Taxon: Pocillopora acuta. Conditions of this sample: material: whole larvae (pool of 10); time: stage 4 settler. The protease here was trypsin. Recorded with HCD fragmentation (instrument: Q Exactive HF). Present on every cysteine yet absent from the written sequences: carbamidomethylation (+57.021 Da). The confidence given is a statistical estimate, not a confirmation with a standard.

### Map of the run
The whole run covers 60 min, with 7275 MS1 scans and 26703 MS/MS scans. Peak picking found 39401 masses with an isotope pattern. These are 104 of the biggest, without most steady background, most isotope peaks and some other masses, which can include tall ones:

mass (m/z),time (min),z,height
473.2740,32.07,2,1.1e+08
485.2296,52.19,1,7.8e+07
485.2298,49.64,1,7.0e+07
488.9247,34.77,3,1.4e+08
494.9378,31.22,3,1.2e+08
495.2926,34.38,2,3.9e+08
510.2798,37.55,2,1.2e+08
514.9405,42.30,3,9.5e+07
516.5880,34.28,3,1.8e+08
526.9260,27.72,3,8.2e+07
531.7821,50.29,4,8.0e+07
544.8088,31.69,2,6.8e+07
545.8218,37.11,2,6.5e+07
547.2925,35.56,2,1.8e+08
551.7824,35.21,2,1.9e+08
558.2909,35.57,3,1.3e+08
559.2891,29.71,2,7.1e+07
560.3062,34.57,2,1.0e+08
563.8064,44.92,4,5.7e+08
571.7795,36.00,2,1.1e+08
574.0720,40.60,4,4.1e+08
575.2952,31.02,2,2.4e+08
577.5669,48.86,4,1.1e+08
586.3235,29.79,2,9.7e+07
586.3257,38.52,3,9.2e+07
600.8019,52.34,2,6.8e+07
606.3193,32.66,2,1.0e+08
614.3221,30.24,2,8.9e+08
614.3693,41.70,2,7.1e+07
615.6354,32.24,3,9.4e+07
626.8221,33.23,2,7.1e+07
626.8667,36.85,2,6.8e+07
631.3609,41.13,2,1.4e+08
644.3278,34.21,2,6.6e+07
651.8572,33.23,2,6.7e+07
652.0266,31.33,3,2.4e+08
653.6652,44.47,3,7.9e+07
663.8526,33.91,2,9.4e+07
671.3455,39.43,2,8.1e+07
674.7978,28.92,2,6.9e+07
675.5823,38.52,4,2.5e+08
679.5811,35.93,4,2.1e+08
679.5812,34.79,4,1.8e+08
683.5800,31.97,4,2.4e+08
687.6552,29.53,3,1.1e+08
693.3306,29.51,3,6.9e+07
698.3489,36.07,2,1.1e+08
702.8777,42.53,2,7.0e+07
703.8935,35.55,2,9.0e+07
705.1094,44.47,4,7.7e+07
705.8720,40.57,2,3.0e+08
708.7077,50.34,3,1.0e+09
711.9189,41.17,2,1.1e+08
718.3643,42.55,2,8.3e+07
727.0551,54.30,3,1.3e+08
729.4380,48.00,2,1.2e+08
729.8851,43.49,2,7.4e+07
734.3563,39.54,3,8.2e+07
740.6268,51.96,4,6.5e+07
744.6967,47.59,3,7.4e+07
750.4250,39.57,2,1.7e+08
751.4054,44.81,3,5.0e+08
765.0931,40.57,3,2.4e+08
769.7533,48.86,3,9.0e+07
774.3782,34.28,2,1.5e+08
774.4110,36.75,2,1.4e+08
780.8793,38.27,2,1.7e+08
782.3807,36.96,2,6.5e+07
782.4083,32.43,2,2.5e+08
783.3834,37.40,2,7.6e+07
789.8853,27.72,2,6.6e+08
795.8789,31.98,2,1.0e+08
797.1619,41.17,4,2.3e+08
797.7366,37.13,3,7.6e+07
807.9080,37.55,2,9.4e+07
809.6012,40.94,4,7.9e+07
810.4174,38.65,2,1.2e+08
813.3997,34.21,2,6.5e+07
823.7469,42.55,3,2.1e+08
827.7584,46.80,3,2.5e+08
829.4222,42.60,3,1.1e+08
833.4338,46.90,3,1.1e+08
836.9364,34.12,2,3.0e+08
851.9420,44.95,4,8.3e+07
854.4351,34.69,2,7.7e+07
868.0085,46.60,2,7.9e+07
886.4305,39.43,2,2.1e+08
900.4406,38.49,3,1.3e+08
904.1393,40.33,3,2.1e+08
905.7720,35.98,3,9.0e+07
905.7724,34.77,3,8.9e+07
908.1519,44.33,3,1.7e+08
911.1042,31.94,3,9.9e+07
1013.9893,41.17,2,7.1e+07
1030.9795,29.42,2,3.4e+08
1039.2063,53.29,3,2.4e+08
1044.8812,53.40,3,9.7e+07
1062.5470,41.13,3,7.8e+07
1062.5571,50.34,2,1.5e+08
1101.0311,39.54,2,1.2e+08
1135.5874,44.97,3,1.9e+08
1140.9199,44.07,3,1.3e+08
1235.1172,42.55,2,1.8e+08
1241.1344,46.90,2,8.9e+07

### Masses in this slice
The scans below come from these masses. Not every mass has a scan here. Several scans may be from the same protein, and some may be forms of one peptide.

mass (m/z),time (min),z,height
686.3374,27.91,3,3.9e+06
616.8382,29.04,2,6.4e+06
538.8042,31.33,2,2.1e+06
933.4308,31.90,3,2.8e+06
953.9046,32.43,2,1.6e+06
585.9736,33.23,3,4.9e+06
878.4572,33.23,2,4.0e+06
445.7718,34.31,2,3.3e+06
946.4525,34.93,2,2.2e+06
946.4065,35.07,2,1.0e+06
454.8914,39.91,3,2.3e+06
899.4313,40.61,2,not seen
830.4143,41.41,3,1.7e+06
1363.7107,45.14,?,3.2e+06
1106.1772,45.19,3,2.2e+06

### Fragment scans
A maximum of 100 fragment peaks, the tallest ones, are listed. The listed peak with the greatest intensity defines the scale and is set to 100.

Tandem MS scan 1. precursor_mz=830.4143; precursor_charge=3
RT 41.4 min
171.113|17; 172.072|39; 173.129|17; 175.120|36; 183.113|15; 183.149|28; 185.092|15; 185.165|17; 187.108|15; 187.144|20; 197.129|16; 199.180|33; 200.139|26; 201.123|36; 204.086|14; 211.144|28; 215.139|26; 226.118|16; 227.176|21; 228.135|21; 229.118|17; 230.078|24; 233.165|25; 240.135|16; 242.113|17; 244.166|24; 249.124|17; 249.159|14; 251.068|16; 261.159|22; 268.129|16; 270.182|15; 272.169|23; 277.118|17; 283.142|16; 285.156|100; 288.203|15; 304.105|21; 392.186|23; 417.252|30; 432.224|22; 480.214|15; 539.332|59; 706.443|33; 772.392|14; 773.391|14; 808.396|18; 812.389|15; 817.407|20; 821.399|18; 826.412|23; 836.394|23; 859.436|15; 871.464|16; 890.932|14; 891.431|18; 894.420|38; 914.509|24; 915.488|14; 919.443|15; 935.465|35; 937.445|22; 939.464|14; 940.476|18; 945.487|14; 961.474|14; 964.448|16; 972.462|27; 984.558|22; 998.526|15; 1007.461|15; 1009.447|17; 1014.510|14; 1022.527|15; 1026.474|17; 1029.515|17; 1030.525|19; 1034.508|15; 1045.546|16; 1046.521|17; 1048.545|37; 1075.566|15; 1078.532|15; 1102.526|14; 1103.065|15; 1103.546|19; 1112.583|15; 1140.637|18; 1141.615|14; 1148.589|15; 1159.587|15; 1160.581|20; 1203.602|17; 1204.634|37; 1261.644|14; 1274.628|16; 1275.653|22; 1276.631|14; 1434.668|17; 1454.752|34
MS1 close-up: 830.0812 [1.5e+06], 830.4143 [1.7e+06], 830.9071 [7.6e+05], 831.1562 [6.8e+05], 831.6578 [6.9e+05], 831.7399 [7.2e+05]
Peptide: NGLFIYFEDNAGVIVNNKGEM(+15.99)K selected as M+1
Estimated confidence: high, 99%
Alternatives: none in contention
Matched peaks: 172.072 is b2, 228.135 is internal AGV, 268.129 is b3-NH3, 270.182 is internal GVI, 277.118 is y2-NH3, 285.156 is b3, 432.224 is b4, 480.214 is y4, 772.392 is y7-CH4SO, 773.391 is y7-CH4SO M+1, 808.396 is y15-H2O^2+, 836.394 is y7, 871.464 is y8-CH4SO, 890.932 is y16^2+, 891.431 is y16^2+ M+1, 935.465 is y8, 972.462 is y17^2+, 1030.525 is y9-H2O, 1048.545 is y9, 1140.637 is y11-CH4SO, 1204.634 is y11

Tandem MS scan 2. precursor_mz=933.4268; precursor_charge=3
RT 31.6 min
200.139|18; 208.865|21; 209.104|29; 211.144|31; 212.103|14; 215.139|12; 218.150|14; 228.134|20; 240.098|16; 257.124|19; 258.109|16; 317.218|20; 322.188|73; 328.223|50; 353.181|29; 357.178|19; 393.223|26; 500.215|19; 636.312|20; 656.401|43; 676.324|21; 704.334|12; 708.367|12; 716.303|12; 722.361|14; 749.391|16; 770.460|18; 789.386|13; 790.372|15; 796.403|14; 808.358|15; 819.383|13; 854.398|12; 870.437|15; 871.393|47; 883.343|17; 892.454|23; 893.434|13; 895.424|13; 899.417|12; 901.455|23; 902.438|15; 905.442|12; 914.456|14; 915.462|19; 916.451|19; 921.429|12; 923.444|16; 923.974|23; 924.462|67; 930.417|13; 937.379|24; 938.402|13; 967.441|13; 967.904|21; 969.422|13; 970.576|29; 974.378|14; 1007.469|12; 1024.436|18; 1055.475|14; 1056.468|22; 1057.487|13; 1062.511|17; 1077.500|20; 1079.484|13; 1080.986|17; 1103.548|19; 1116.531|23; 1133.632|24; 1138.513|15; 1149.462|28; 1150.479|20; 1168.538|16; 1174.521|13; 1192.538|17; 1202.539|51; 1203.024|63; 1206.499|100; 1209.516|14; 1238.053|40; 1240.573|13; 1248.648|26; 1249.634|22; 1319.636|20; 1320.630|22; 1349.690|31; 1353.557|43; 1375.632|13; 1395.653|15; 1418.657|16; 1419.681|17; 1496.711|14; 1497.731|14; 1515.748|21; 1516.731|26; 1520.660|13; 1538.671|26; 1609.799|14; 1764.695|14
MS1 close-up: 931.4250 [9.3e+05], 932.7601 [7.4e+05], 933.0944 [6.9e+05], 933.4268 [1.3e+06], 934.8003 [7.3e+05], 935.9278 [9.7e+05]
Peptide: LAHAGADIIGINCHFGPDECIEACR selected as M+2
Estimated confidence: high, 99%
Alternatives: none in contention
Matched peaks: 322.188 is b3, 357.178 is internal GADI, 393.223 is b4, 636.312 is b7, 722.361 is b14^2+, 749.391 is b8, 808.358 is y6, 871.393 is y23^3+, 921.429 is b18-H2O^2+, 937.379 is y7, 967.904 is y16^2+, 1024.436 is y17^2+, 1080.986 is y18^2+, 1138.513 is y19^2+, 1149.462 is y9, 1202.539 is y21^2+, 1206.499 is y10, 1238.053 is y22^2+, 1353.557 is y11, 1764.695 is y14

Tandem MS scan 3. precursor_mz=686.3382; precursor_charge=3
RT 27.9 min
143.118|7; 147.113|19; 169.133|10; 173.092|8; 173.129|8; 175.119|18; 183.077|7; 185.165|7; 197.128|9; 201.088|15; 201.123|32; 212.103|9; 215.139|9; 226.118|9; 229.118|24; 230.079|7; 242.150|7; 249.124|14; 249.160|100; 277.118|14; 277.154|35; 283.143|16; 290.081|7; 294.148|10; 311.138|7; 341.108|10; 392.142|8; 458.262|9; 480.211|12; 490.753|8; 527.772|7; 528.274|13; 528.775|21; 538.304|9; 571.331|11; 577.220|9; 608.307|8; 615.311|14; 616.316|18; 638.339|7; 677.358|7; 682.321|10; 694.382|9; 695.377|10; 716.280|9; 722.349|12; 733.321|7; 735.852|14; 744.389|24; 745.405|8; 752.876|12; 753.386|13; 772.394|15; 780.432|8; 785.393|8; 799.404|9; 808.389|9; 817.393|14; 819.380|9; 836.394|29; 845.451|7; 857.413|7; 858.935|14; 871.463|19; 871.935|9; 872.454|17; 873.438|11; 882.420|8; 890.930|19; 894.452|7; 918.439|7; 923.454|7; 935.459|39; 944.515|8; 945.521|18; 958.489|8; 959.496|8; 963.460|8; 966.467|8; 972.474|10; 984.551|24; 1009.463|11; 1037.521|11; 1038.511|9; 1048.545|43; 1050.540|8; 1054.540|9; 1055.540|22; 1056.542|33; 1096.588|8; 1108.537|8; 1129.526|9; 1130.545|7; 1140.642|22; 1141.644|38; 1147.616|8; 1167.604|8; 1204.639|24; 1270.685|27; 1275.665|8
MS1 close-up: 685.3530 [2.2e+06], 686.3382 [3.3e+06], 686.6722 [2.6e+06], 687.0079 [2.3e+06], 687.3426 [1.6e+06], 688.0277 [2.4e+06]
Peptide: IYFEDNAGVIVNNKGEM(+15.99)K
Estimated confidence: high, 99%
Alternatives: none in contention
Matched peaks: 147.113 is y1, 212.103 is y3^2+, 249.160 is a2, 277.118 is y2-NH3, 277.154 is b2, 294.148 is y2, 392.142 is internal FED, 480.211 is y4, 608.307 is y5, 638.339 is y12^2+, 722.349 is y6, 752.876 is y14^2+, 772.394 is y7-CH4SO, 785.393 is y15-CH4SO^2+, 808.389 is y15-H2O^2+, 817.393 is y15^2+, 836.394 is y7, 858.935 is y16-CH4SO^2+, 871.463 is y8-CH4SO, 873.438 is b16-H2O^2+, 882.420 is b16^2+, 890.930 is y16^2+, 918.439 is y8-NH3, 935.459 is y8, 963.460 is y17-H2O^2+, 972.474 is y17^2+, 984.551 is y9-CH4SO, 1009.463 is b9, 1048.545 is y9, 1140.642 is y11-CH4SO, 1147.616 is y10, 1204.639 is y11, 1275.665 is y12

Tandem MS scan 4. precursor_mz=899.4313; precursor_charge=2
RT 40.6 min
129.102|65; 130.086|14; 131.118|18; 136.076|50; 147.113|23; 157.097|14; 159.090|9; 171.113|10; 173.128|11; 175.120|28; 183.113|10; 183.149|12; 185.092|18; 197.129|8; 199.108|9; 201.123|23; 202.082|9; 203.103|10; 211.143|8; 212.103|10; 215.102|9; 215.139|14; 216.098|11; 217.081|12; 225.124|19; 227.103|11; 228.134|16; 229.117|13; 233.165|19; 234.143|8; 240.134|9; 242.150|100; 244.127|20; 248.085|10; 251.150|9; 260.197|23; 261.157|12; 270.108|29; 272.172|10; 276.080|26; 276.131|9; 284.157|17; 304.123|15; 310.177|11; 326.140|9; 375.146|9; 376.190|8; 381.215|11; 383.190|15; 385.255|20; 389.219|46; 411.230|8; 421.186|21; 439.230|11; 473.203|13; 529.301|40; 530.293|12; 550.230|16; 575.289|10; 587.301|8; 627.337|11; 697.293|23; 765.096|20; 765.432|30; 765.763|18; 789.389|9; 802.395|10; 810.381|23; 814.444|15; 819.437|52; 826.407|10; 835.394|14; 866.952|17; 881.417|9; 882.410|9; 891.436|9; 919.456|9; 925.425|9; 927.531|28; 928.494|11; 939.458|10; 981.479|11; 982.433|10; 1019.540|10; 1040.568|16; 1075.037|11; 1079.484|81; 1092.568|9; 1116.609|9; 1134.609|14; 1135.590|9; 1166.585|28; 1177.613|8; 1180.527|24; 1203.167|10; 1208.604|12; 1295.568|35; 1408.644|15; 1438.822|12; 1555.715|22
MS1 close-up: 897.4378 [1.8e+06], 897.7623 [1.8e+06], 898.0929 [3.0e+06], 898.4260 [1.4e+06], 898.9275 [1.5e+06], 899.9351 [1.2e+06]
Peptide: IQFIDTPGDIFEGGCK selected as M+1
Estimated confidence: high, 99%
Alternatives: none in contention
Matched peaks: 129.102 is y1-H2O, 130.086 is y1-NH3, 147.113 is y1, 225.124 is b2-NH3, 242.150 is b2, 270.108 is internal PGD, 383.190 is internal PGDI, 389.219 is b3, 421.186 is y4, 550.230 is y5, 697.293 is y6, 810.381 is y7, 982.433 is y9, 1079.484 is y10, 1180.527 is y11, 1295.568 is y12, 1408.644 is y13, 1555.715 is y14

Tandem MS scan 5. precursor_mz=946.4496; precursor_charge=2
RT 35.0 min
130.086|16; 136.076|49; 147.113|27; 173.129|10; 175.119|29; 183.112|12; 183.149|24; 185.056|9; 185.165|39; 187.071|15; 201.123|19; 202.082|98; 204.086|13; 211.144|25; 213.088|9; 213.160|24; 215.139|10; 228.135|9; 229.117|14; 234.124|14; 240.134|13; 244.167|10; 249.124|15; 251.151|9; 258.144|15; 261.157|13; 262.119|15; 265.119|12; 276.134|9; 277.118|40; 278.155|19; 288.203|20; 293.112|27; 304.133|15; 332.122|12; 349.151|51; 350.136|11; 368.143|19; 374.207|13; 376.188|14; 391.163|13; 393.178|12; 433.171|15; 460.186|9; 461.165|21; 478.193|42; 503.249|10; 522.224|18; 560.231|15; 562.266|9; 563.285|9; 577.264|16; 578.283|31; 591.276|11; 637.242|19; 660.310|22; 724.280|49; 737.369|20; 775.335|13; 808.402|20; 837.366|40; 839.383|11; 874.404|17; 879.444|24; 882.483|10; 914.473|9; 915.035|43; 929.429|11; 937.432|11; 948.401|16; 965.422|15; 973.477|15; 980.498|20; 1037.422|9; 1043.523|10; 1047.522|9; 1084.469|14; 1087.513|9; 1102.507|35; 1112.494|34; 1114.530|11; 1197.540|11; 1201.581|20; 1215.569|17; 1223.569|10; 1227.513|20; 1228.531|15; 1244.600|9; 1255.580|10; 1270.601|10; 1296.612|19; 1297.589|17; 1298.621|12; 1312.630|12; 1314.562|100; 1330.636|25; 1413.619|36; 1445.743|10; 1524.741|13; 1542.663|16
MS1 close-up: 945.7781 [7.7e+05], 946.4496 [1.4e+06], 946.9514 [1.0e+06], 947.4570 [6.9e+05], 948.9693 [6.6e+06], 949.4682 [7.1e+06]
Peptide: NFSNVEVEVVDCPDLR
Estimated confidence: high, 99%
Alternatives: none in contention
Matched peaks: 175.119 is y1, 234.124 is a2, 262.119 is b2, 288.203 is y2, 332.122 is b3-NH3, 349.151 is b3, 562.266 is b5, 660.310 is y5, 775.335 is y6, 874.404 is y7, 937.432 is precursor-H2O^2+, 973.477 is y8, 1102.507 is y9, 1201.581 is y10, 1215.569 is b11-NH3, 1312.630 is y11-H2O, 1330.636 is y11

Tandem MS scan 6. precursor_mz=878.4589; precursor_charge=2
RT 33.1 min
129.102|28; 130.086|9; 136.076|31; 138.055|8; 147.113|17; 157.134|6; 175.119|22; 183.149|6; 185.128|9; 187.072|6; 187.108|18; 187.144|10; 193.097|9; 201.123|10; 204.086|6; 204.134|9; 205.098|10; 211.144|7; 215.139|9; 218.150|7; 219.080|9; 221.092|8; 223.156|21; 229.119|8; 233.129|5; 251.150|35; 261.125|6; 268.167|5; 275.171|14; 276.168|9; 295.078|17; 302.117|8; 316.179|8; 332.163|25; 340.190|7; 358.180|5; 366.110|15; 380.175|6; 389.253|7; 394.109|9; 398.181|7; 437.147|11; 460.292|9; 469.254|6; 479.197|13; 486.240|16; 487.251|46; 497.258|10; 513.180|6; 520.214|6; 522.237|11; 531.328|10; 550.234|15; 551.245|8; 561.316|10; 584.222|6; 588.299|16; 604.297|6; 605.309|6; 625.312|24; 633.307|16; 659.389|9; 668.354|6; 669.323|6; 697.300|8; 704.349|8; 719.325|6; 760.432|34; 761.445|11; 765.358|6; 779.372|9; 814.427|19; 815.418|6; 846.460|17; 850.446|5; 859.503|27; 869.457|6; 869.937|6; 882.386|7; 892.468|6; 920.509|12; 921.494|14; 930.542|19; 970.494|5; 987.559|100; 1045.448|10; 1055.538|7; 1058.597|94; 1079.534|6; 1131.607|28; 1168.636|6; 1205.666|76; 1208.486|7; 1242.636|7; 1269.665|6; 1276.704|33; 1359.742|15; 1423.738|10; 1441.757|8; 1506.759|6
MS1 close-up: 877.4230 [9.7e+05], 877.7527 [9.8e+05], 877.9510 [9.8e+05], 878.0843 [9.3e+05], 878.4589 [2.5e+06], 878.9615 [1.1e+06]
Peptide: HLM(+15.99)VQPLGYLTPDAGK
Estimated confidence: high, 99%
Alternatives: none in contention
Matched peaks: 129.102 is y1-H2O, 130.086 is y1-NH3, 136.076 is imm(Y), 147.113 is y1, 187.108 is y2-NH3, 204.134 is y2, 223.156 is a2, 251.150 is b2, 268.167 is internal PLG, 275.171 is y3, 380.175 is b3-H2O, 398.181 is b3, 487.251 is y5, 497.258 is b4, 561.316 is b5-CH4SO, 588.299 is y6, 625.312 is b5, 704.349 is b6-H2O, 846.460 is precursor-CH4SO^2+, 869.457 is precursor-H2O^2+, 869.937 is precursor-NH3^2+, 892.468 is b8, 1055.538 is b9, 1131.607 is y11, 1205.666 is b11-CH4SO, 1242.636 is y12-NH3, 1269.665 is b11

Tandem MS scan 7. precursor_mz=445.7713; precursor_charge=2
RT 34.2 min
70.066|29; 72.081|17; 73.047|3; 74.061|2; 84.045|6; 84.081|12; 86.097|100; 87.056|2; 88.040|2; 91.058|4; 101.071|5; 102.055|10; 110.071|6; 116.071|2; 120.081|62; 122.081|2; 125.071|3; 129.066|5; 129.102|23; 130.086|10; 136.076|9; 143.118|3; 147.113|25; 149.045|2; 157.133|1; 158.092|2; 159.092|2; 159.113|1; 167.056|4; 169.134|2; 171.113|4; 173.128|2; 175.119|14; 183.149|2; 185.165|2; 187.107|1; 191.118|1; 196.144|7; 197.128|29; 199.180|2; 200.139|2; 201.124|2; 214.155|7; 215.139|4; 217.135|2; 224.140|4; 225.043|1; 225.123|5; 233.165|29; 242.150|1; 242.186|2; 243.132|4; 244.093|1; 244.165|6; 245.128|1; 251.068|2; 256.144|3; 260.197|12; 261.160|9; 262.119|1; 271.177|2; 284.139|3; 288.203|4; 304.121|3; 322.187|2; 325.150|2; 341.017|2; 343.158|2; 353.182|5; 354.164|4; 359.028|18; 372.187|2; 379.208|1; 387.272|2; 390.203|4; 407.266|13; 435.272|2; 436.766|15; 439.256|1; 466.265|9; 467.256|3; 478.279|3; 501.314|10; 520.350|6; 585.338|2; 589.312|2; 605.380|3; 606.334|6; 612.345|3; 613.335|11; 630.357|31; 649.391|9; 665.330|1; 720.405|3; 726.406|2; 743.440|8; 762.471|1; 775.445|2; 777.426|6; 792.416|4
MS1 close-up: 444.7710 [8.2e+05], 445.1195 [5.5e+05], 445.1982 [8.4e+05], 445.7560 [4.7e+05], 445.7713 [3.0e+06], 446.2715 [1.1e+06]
Peptide: QIEIFLK
Estimated confidence: high, 99%
Alternatives: none in contention
Matched peaks: 84.045 is imm(E-H2O), 84.081 is imm(K-NH3), 86.097 is imm(L/I), 101.071 is a1, 102.055 is imm(E), 120.081 is imm(F), 129.102 is y1-H2O, 130.086 is y1-NH3, 147.113 is y1, 214.155 is a2, 215.139 is internal IE-CO, 224.140 is b2-H2O, 225.123 is b2-NH3, 233.165 is internal IF-CO, 242.150 is b2, 242.186 is y2-H2O, 243.132 is internal IE, 260.197 is y2, 261.160 is internal IF, 353.182 is b3-H2O, 354.164 is b3-NH3, 390.203 is internal EIF, 407.266 is y3, 436.766 is precursor-H2O^2+, 466.265 is b4-H2O, 520.350 is y4, 613.335 is b5-H2O, 649.391 is y5, 762.471 is y6

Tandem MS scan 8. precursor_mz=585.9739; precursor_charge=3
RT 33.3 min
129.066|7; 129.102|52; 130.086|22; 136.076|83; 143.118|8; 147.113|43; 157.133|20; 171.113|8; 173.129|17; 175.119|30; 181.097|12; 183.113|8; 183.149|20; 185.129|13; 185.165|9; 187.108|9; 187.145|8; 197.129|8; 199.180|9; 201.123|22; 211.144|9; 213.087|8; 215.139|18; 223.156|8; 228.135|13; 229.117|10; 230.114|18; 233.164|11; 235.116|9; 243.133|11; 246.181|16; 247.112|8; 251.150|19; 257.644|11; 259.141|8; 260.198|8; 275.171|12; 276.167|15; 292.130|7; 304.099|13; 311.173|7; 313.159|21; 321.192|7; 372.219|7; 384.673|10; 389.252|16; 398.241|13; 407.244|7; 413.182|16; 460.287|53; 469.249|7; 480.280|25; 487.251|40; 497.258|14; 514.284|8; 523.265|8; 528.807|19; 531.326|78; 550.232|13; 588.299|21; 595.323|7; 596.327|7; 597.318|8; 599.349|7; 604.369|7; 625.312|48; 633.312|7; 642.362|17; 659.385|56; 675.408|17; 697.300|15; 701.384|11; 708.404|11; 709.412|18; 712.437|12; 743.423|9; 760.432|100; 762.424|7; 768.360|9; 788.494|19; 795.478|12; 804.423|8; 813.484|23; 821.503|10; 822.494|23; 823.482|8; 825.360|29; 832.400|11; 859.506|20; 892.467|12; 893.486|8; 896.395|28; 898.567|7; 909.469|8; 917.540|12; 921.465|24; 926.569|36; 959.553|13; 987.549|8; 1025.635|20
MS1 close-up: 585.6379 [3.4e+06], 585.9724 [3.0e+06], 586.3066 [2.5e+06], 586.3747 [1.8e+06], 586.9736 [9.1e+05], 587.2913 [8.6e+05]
Same neutral mass as scan 6, in a different charge state and at about the same time. Recurring here: that scan's b2, b4, b5, b8, y1, y3, y5 and y6.
Peptide: HLM(+15.99)VQPLGYLTPDAGK
Estimated confidence: high, 99%
Alternatives: none in contention
Matched peaks: 129.102 is y1-H2O, 130.086 is y1-NH3, 136.076 is imm(Y), 147.113 is y1, 187.108 is y2-NH3, 223.156 is a2, 251.150 is b2, 275.171 is y3, 313.159 is b5^2+, 487.251 is y5, 497.258 is b4, 588.299 is y6, 597.318 is a5, 625.312 is b5, 701.384 is y7, 892.467 is b8, 921.465 is y9

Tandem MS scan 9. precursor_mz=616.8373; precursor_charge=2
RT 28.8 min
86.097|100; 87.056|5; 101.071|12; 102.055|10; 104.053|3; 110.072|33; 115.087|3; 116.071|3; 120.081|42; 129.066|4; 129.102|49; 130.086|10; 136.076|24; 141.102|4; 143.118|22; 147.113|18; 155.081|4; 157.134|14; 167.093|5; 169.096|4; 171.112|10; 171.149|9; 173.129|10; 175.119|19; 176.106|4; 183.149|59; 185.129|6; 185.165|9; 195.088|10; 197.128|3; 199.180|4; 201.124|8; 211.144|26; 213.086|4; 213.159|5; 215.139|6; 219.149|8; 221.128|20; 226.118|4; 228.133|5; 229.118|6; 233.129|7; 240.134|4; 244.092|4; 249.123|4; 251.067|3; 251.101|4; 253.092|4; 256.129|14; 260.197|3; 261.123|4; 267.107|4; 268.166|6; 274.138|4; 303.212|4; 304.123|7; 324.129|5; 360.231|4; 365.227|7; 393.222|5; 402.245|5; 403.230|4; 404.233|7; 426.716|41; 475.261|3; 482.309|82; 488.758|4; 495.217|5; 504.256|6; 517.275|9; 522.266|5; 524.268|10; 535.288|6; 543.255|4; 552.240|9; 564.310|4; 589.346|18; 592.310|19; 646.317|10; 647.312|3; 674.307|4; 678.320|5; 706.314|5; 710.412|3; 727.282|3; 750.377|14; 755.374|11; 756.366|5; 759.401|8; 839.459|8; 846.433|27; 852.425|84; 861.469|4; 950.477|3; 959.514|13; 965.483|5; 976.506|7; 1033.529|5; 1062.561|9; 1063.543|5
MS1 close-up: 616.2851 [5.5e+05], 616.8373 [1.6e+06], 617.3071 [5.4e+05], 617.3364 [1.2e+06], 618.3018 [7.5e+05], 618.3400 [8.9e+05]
Peptide: AVPLPYGPQYK
Estimated confidence: high, 99%
Alternatives: none in contention
Matched peaks: 86.097 is imm(L/I), 101.071 is imm(Q), 129.102 is y1-H2O, 130.086 is y1-NH3, 136.076 is imm(Y), 143.118 is a2, 147.113 is y1, 171.112 is b2, 268.166 is b3, 426.716 is y7^2+, 517.275 is y4-H2O, 535.288 is y4, 543.255 is internal PYGPQ, 592.310 is y5, 755.374 is y6, 852.425 is y7, 1062.561 is y9

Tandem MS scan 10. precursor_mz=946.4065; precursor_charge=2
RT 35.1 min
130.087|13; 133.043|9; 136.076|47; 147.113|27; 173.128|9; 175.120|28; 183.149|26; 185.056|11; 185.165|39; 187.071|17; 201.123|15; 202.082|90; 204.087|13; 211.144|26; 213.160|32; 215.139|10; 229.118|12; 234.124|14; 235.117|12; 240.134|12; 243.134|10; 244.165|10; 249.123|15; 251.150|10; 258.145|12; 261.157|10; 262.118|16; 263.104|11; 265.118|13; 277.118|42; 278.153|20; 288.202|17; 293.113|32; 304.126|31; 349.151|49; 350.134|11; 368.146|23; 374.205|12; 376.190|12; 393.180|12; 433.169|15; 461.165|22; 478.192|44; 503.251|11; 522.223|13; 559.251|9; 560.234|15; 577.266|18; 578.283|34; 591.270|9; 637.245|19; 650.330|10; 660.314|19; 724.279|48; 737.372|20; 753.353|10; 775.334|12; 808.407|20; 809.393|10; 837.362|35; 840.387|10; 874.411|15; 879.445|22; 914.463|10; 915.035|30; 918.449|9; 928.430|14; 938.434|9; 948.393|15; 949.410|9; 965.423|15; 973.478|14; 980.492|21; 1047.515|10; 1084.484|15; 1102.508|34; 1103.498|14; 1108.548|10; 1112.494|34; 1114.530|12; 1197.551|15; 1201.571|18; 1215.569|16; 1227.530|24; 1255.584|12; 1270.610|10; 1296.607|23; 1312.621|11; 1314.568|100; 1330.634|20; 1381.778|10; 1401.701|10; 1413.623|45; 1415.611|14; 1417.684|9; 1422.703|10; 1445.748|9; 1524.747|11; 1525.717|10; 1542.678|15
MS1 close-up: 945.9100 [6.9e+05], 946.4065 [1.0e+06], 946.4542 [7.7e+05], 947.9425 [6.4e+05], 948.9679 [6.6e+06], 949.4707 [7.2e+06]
Peptide: SNFEVSDFQLSDEDMK selected as M+1
Estimated confidence: high, 99%
Alternatives: none in contention
Matched peaks: 130.087 is y1-NH3, 147.113 is y1, 185.056 is b2-NH3, 202.082 is b2, 278.153 is y2, 349.151 is b3, 350.134 is internal SDF, 376.190 is internal FEV, 393.180 is y3, 461.165 is b4-NH3, 478.192 is b4, 522.223 is y4, 559.251 is b5-H2O, 560.234 is b5-NH3, 577.266 is b5, 637.245 is y5, 724.279 is y6, 837.362 is y7, 948.393 is y8-NH3, 965.423 is y8, 1112.494 is y9, 1227.530 is y10, 1314.568 is y11, 1413.623 is y12, 1542.678 is y13

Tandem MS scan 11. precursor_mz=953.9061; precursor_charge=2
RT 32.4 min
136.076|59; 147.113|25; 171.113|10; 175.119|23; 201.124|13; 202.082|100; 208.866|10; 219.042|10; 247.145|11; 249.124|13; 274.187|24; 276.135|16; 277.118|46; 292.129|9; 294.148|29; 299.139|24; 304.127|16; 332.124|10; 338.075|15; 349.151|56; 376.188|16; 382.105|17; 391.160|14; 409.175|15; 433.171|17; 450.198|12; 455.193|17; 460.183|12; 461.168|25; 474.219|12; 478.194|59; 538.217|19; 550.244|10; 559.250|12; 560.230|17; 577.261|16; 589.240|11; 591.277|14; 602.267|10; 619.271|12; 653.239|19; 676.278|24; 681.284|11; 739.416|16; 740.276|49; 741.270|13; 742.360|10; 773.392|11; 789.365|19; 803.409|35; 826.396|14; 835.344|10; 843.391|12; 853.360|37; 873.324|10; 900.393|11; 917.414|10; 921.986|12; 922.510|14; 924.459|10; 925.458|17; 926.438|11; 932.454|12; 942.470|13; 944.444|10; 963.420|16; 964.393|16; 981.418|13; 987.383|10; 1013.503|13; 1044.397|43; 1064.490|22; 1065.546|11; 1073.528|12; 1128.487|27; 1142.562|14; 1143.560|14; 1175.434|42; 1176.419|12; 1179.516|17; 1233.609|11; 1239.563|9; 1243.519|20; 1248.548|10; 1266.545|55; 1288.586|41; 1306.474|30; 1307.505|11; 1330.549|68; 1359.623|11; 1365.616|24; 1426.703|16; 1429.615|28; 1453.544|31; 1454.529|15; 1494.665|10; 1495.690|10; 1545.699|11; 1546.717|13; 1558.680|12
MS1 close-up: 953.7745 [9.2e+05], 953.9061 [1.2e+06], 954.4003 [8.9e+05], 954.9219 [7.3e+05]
Peptide: SNFEVSDFQLSDEDM(+15.99)K
Estimated confidence: high, 99%
Alternatives: none in contention
Matched peaks: 147.113 is y1, 202.082 is b2, 294.148 is y2, 332.124 is b3-NH3, 349.151 is b3, 376.188 is internal FEV, 391.160 is internal NFE, 409.175 is y3, 450.198 is a4, 460.183 is b4-H2O, 461.168 is b4-NH3, 474.219 is y4-CH4SO, 478.194 is b4, 538.217 is y4, 559.250 is b5-H2O, 560.230 is b5-NH3, 577.261 is b5, 653.239 is y5, 676.278 is y6-CH4SO, 740.276 is y6, 789.365 is y7-CH4SO, 835.344 is y7-H2O, 853.360 is y7, 964.393 is y8-NH3, 981.418 is y8, 1064.490 is y9-CH4SO, 1128.487 is y9, 1179.516 is y10-CH4SO, 1243.519 is y10, 1266.545 is y11-CH4SO, 1330.549 is y11, 1365.616 is y12-CH4SO, 1429.615 is y12, 1494.665 is y13-CH4SO

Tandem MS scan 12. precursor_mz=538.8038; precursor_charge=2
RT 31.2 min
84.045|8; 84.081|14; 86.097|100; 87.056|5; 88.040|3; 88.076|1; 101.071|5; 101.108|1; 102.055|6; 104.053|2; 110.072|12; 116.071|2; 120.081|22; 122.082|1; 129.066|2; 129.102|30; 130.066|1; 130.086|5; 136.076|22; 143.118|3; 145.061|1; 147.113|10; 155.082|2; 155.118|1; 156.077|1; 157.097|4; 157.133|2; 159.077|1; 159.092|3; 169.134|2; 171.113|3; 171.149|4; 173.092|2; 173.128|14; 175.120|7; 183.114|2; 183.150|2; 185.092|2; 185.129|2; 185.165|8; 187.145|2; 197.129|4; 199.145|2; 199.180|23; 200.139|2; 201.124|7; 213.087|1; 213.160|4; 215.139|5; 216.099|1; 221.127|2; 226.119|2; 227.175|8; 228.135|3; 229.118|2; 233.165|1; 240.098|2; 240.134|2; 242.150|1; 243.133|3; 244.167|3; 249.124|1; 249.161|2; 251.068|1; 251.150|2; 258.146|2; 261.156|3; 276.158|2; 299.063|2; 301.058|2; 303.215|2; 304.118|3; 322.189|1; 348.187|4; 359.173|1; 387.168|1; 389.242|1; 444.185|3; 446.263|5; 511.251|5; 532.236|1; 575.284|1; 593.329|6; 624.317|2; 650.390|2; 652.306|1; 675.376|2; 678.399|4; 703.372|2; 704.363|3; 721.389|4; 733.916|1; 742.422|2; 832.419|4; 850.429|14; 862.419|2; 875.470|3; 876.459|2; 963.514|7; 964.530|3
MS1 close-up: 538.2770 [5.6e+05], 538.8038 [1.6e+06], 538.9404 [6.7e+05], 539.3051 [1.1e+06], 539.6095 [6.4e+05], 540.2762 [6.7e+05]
Peptide: ILEQFGLEK
Estimated confidence: high, 99%
Alternatives: none in contention
Matched peaks: 84.045 is imm(E-H2O), 84.081 is imm(K-NH3), 86.097 is imm(L/I), 101.071 is imm(Q), 101.108 is imm(K), 102.055 is imm(E), 120.081 is imm(F), 129.102 is y1-H2O, 130.086 is y1-NH3, 143.118 is internal GL-CO, 147.113 is y1, 171.113 is internal GL, 199.180 is a2, 215.139 is internal LE-CO, 227.175 is b2, 243.133 is internal LE, 258.146 is y2-H2O, 276.158 is y2, 389.242 is y3, 446.263 is y4, 593.329 is y5, 703.372 is y6-H2O, 704.363 is y6-NH3, 721.389 is y6, 832.419 is y7-H2O, 850.429 is y7, 963.514 is y8

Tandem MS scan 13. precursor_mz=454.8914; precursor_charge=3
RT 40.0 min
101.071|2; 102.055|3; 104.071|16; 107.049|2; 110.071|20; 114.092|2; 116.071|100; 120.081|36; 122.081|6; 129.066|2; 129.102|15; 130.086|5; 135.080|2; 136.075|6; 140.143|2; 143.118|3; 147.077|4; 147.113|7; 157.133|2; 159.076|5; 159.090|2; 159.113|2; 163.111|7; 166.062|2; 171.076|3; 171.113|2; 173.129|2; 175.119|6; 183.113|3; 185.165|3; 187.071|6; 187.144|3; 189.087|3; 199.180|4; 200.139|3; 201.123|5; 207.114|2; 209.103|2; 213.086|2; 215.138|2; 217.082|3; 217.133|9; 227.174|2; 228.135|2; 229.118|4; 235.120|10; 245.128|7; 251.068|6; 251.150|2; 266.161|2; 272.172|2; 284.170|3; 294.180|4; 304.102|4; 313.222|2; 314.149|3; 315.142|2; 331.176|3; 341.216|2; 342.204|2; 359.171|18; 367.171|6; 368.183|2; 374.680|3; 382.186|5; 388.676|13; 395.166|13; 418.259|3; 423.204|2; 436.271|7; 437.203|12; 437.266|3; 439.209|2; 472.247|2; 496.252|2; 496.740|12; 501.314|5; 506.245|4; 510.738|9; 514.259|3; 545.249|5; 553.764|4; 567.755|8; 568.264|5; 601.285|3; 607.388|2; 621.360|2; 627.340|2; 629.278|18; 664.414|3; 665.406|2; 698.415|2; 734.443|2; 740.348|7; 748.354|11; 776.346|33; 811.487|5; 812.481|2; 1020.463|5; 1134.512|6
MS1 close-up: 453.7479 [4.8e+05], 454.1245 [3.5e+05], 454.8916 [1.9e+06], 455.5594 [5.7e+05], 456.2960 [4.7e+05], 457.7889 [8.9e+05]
Peptide: DAAHPHFPFNIP
Estimated confidence: high, 99%
Alternatives: none in contention
Matched peaks: 110.071 is imm(H), 116.071 is y1, 120.081 is imm(F), 159.076 is a2, 187.071 is b2, 200.139 is internal NI-CO, 209.103 is internal AH, 217.133 is internal FP-CO, 228.135 is internal NI, 235.120 is internal HP, 245.128 is internal FP, 315.142 is b6^2+, 359.171 is internal PFN, 367.171 is a4, 382.186 is internal PHF, 388.676 is b7^2+, 395.166 is b4, 437.203 is b8^2+, 510.738 is b9^2+, 567.755 is b10^2+, 601.285 is a6, 629.278 is b6, 740.348 is internal PHFPFN, 748.354 is a7, 776.346 is b7, 1020.463 is b9, 1134.512 is b10

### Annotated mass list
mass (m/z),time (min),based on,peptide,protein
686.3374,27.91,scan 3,IYFEDNAGVIVNNKGEM(+15.99)K,Large ribosomal subunit protein uL14 (A0A3M6TCD3)
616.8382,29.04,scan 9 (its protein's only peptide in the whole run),AVPLPYGPQYK,Uncharacterized protein (A0A3M6TY34) (rests on one peptide)
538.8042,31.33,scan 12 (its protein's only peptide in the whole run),ILEQFGLEK,Alpha-2-macroglobulin RAP C-terminal domain-containing protein (A0A3M6TVR4) (rests on one peptide)
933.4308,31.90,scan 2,LAHAGADIIGINCHFGPDECIEACR selected as M+2,Hcy-binding domain-containing protein (A0A3M6TR29)
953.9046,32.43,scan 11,SNFEVSDFQLSDEDM(+15.99)K,NADP-dependent oxidoreductase domain-containing protein (A0A3M6TF91)
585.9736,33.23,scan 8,HLM(+15.99)VQPLGYLTPDAGK,Hcy-binding domain-containing protein (A0A3M6TR29)
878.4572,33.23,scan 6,HLM(+15.99)VQPLGYLTPDAGK,Hcy-binding domain-containing protein (A0A3M6TR29)
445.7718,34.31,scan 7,QIEIFLK,Hcy-binding domain-containing protein (A0A3M6TR29)
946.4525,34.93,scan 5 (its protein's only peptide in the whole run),NFSNVEVEVVDCPDLR,DUF1907 domain-containing protein (A0A3M6V146) (rests on one peptide)
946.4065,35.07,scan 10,SNFEVSDFQLSDEDMK selected as M+1,NADP-dependent oxidoreductase domain-containing protein (A0A3M6TF91)
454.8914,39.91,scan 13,DAAHPHFPFNIP,NADP-dependent oxidoreductase domain-containing protein (A0A3M6TF91)
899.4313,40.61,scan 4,IQFIDTPGDIFEGGCK selected as M+1,Glucose-6-phosphate 1-dehydrogenase (A0A3M6T5M4)
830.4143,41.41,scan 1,NGLFIYFEDNAGVIVNNKGEM(+15.99)K selected as M+1,Large ribosomal subunit protein uL14 (A0A3M6TCD3)
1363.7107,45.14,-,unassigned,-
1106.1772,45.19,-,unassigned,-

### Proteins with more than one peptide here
- Scans 1 and 3: 2 peptides of Large ribosomal subunit protein uL14 (pdam_00008183, A0A3M6TCD3, Pocillopora damicornis). These scans cover residues 92-113 of its 140 residues.
- Scans 2, 6, 7 and 8: 3 peptides of Hcy-binding domain-containing protein (pdam_00017049, A0A3M6TR29, Pocillopora damicornis). These scans cover residues 137-143, 198-222 and 236-251 of its 424 residues.
- Scans 10, 11 and 13: 2 peptides of NADP-dependent oxidoreductase domain-containing protein (pdam_00002273, A0A3M6TF91, Pocillopora damicornis). These scans cover residues 268-283 and 309-320 of its 321 residues.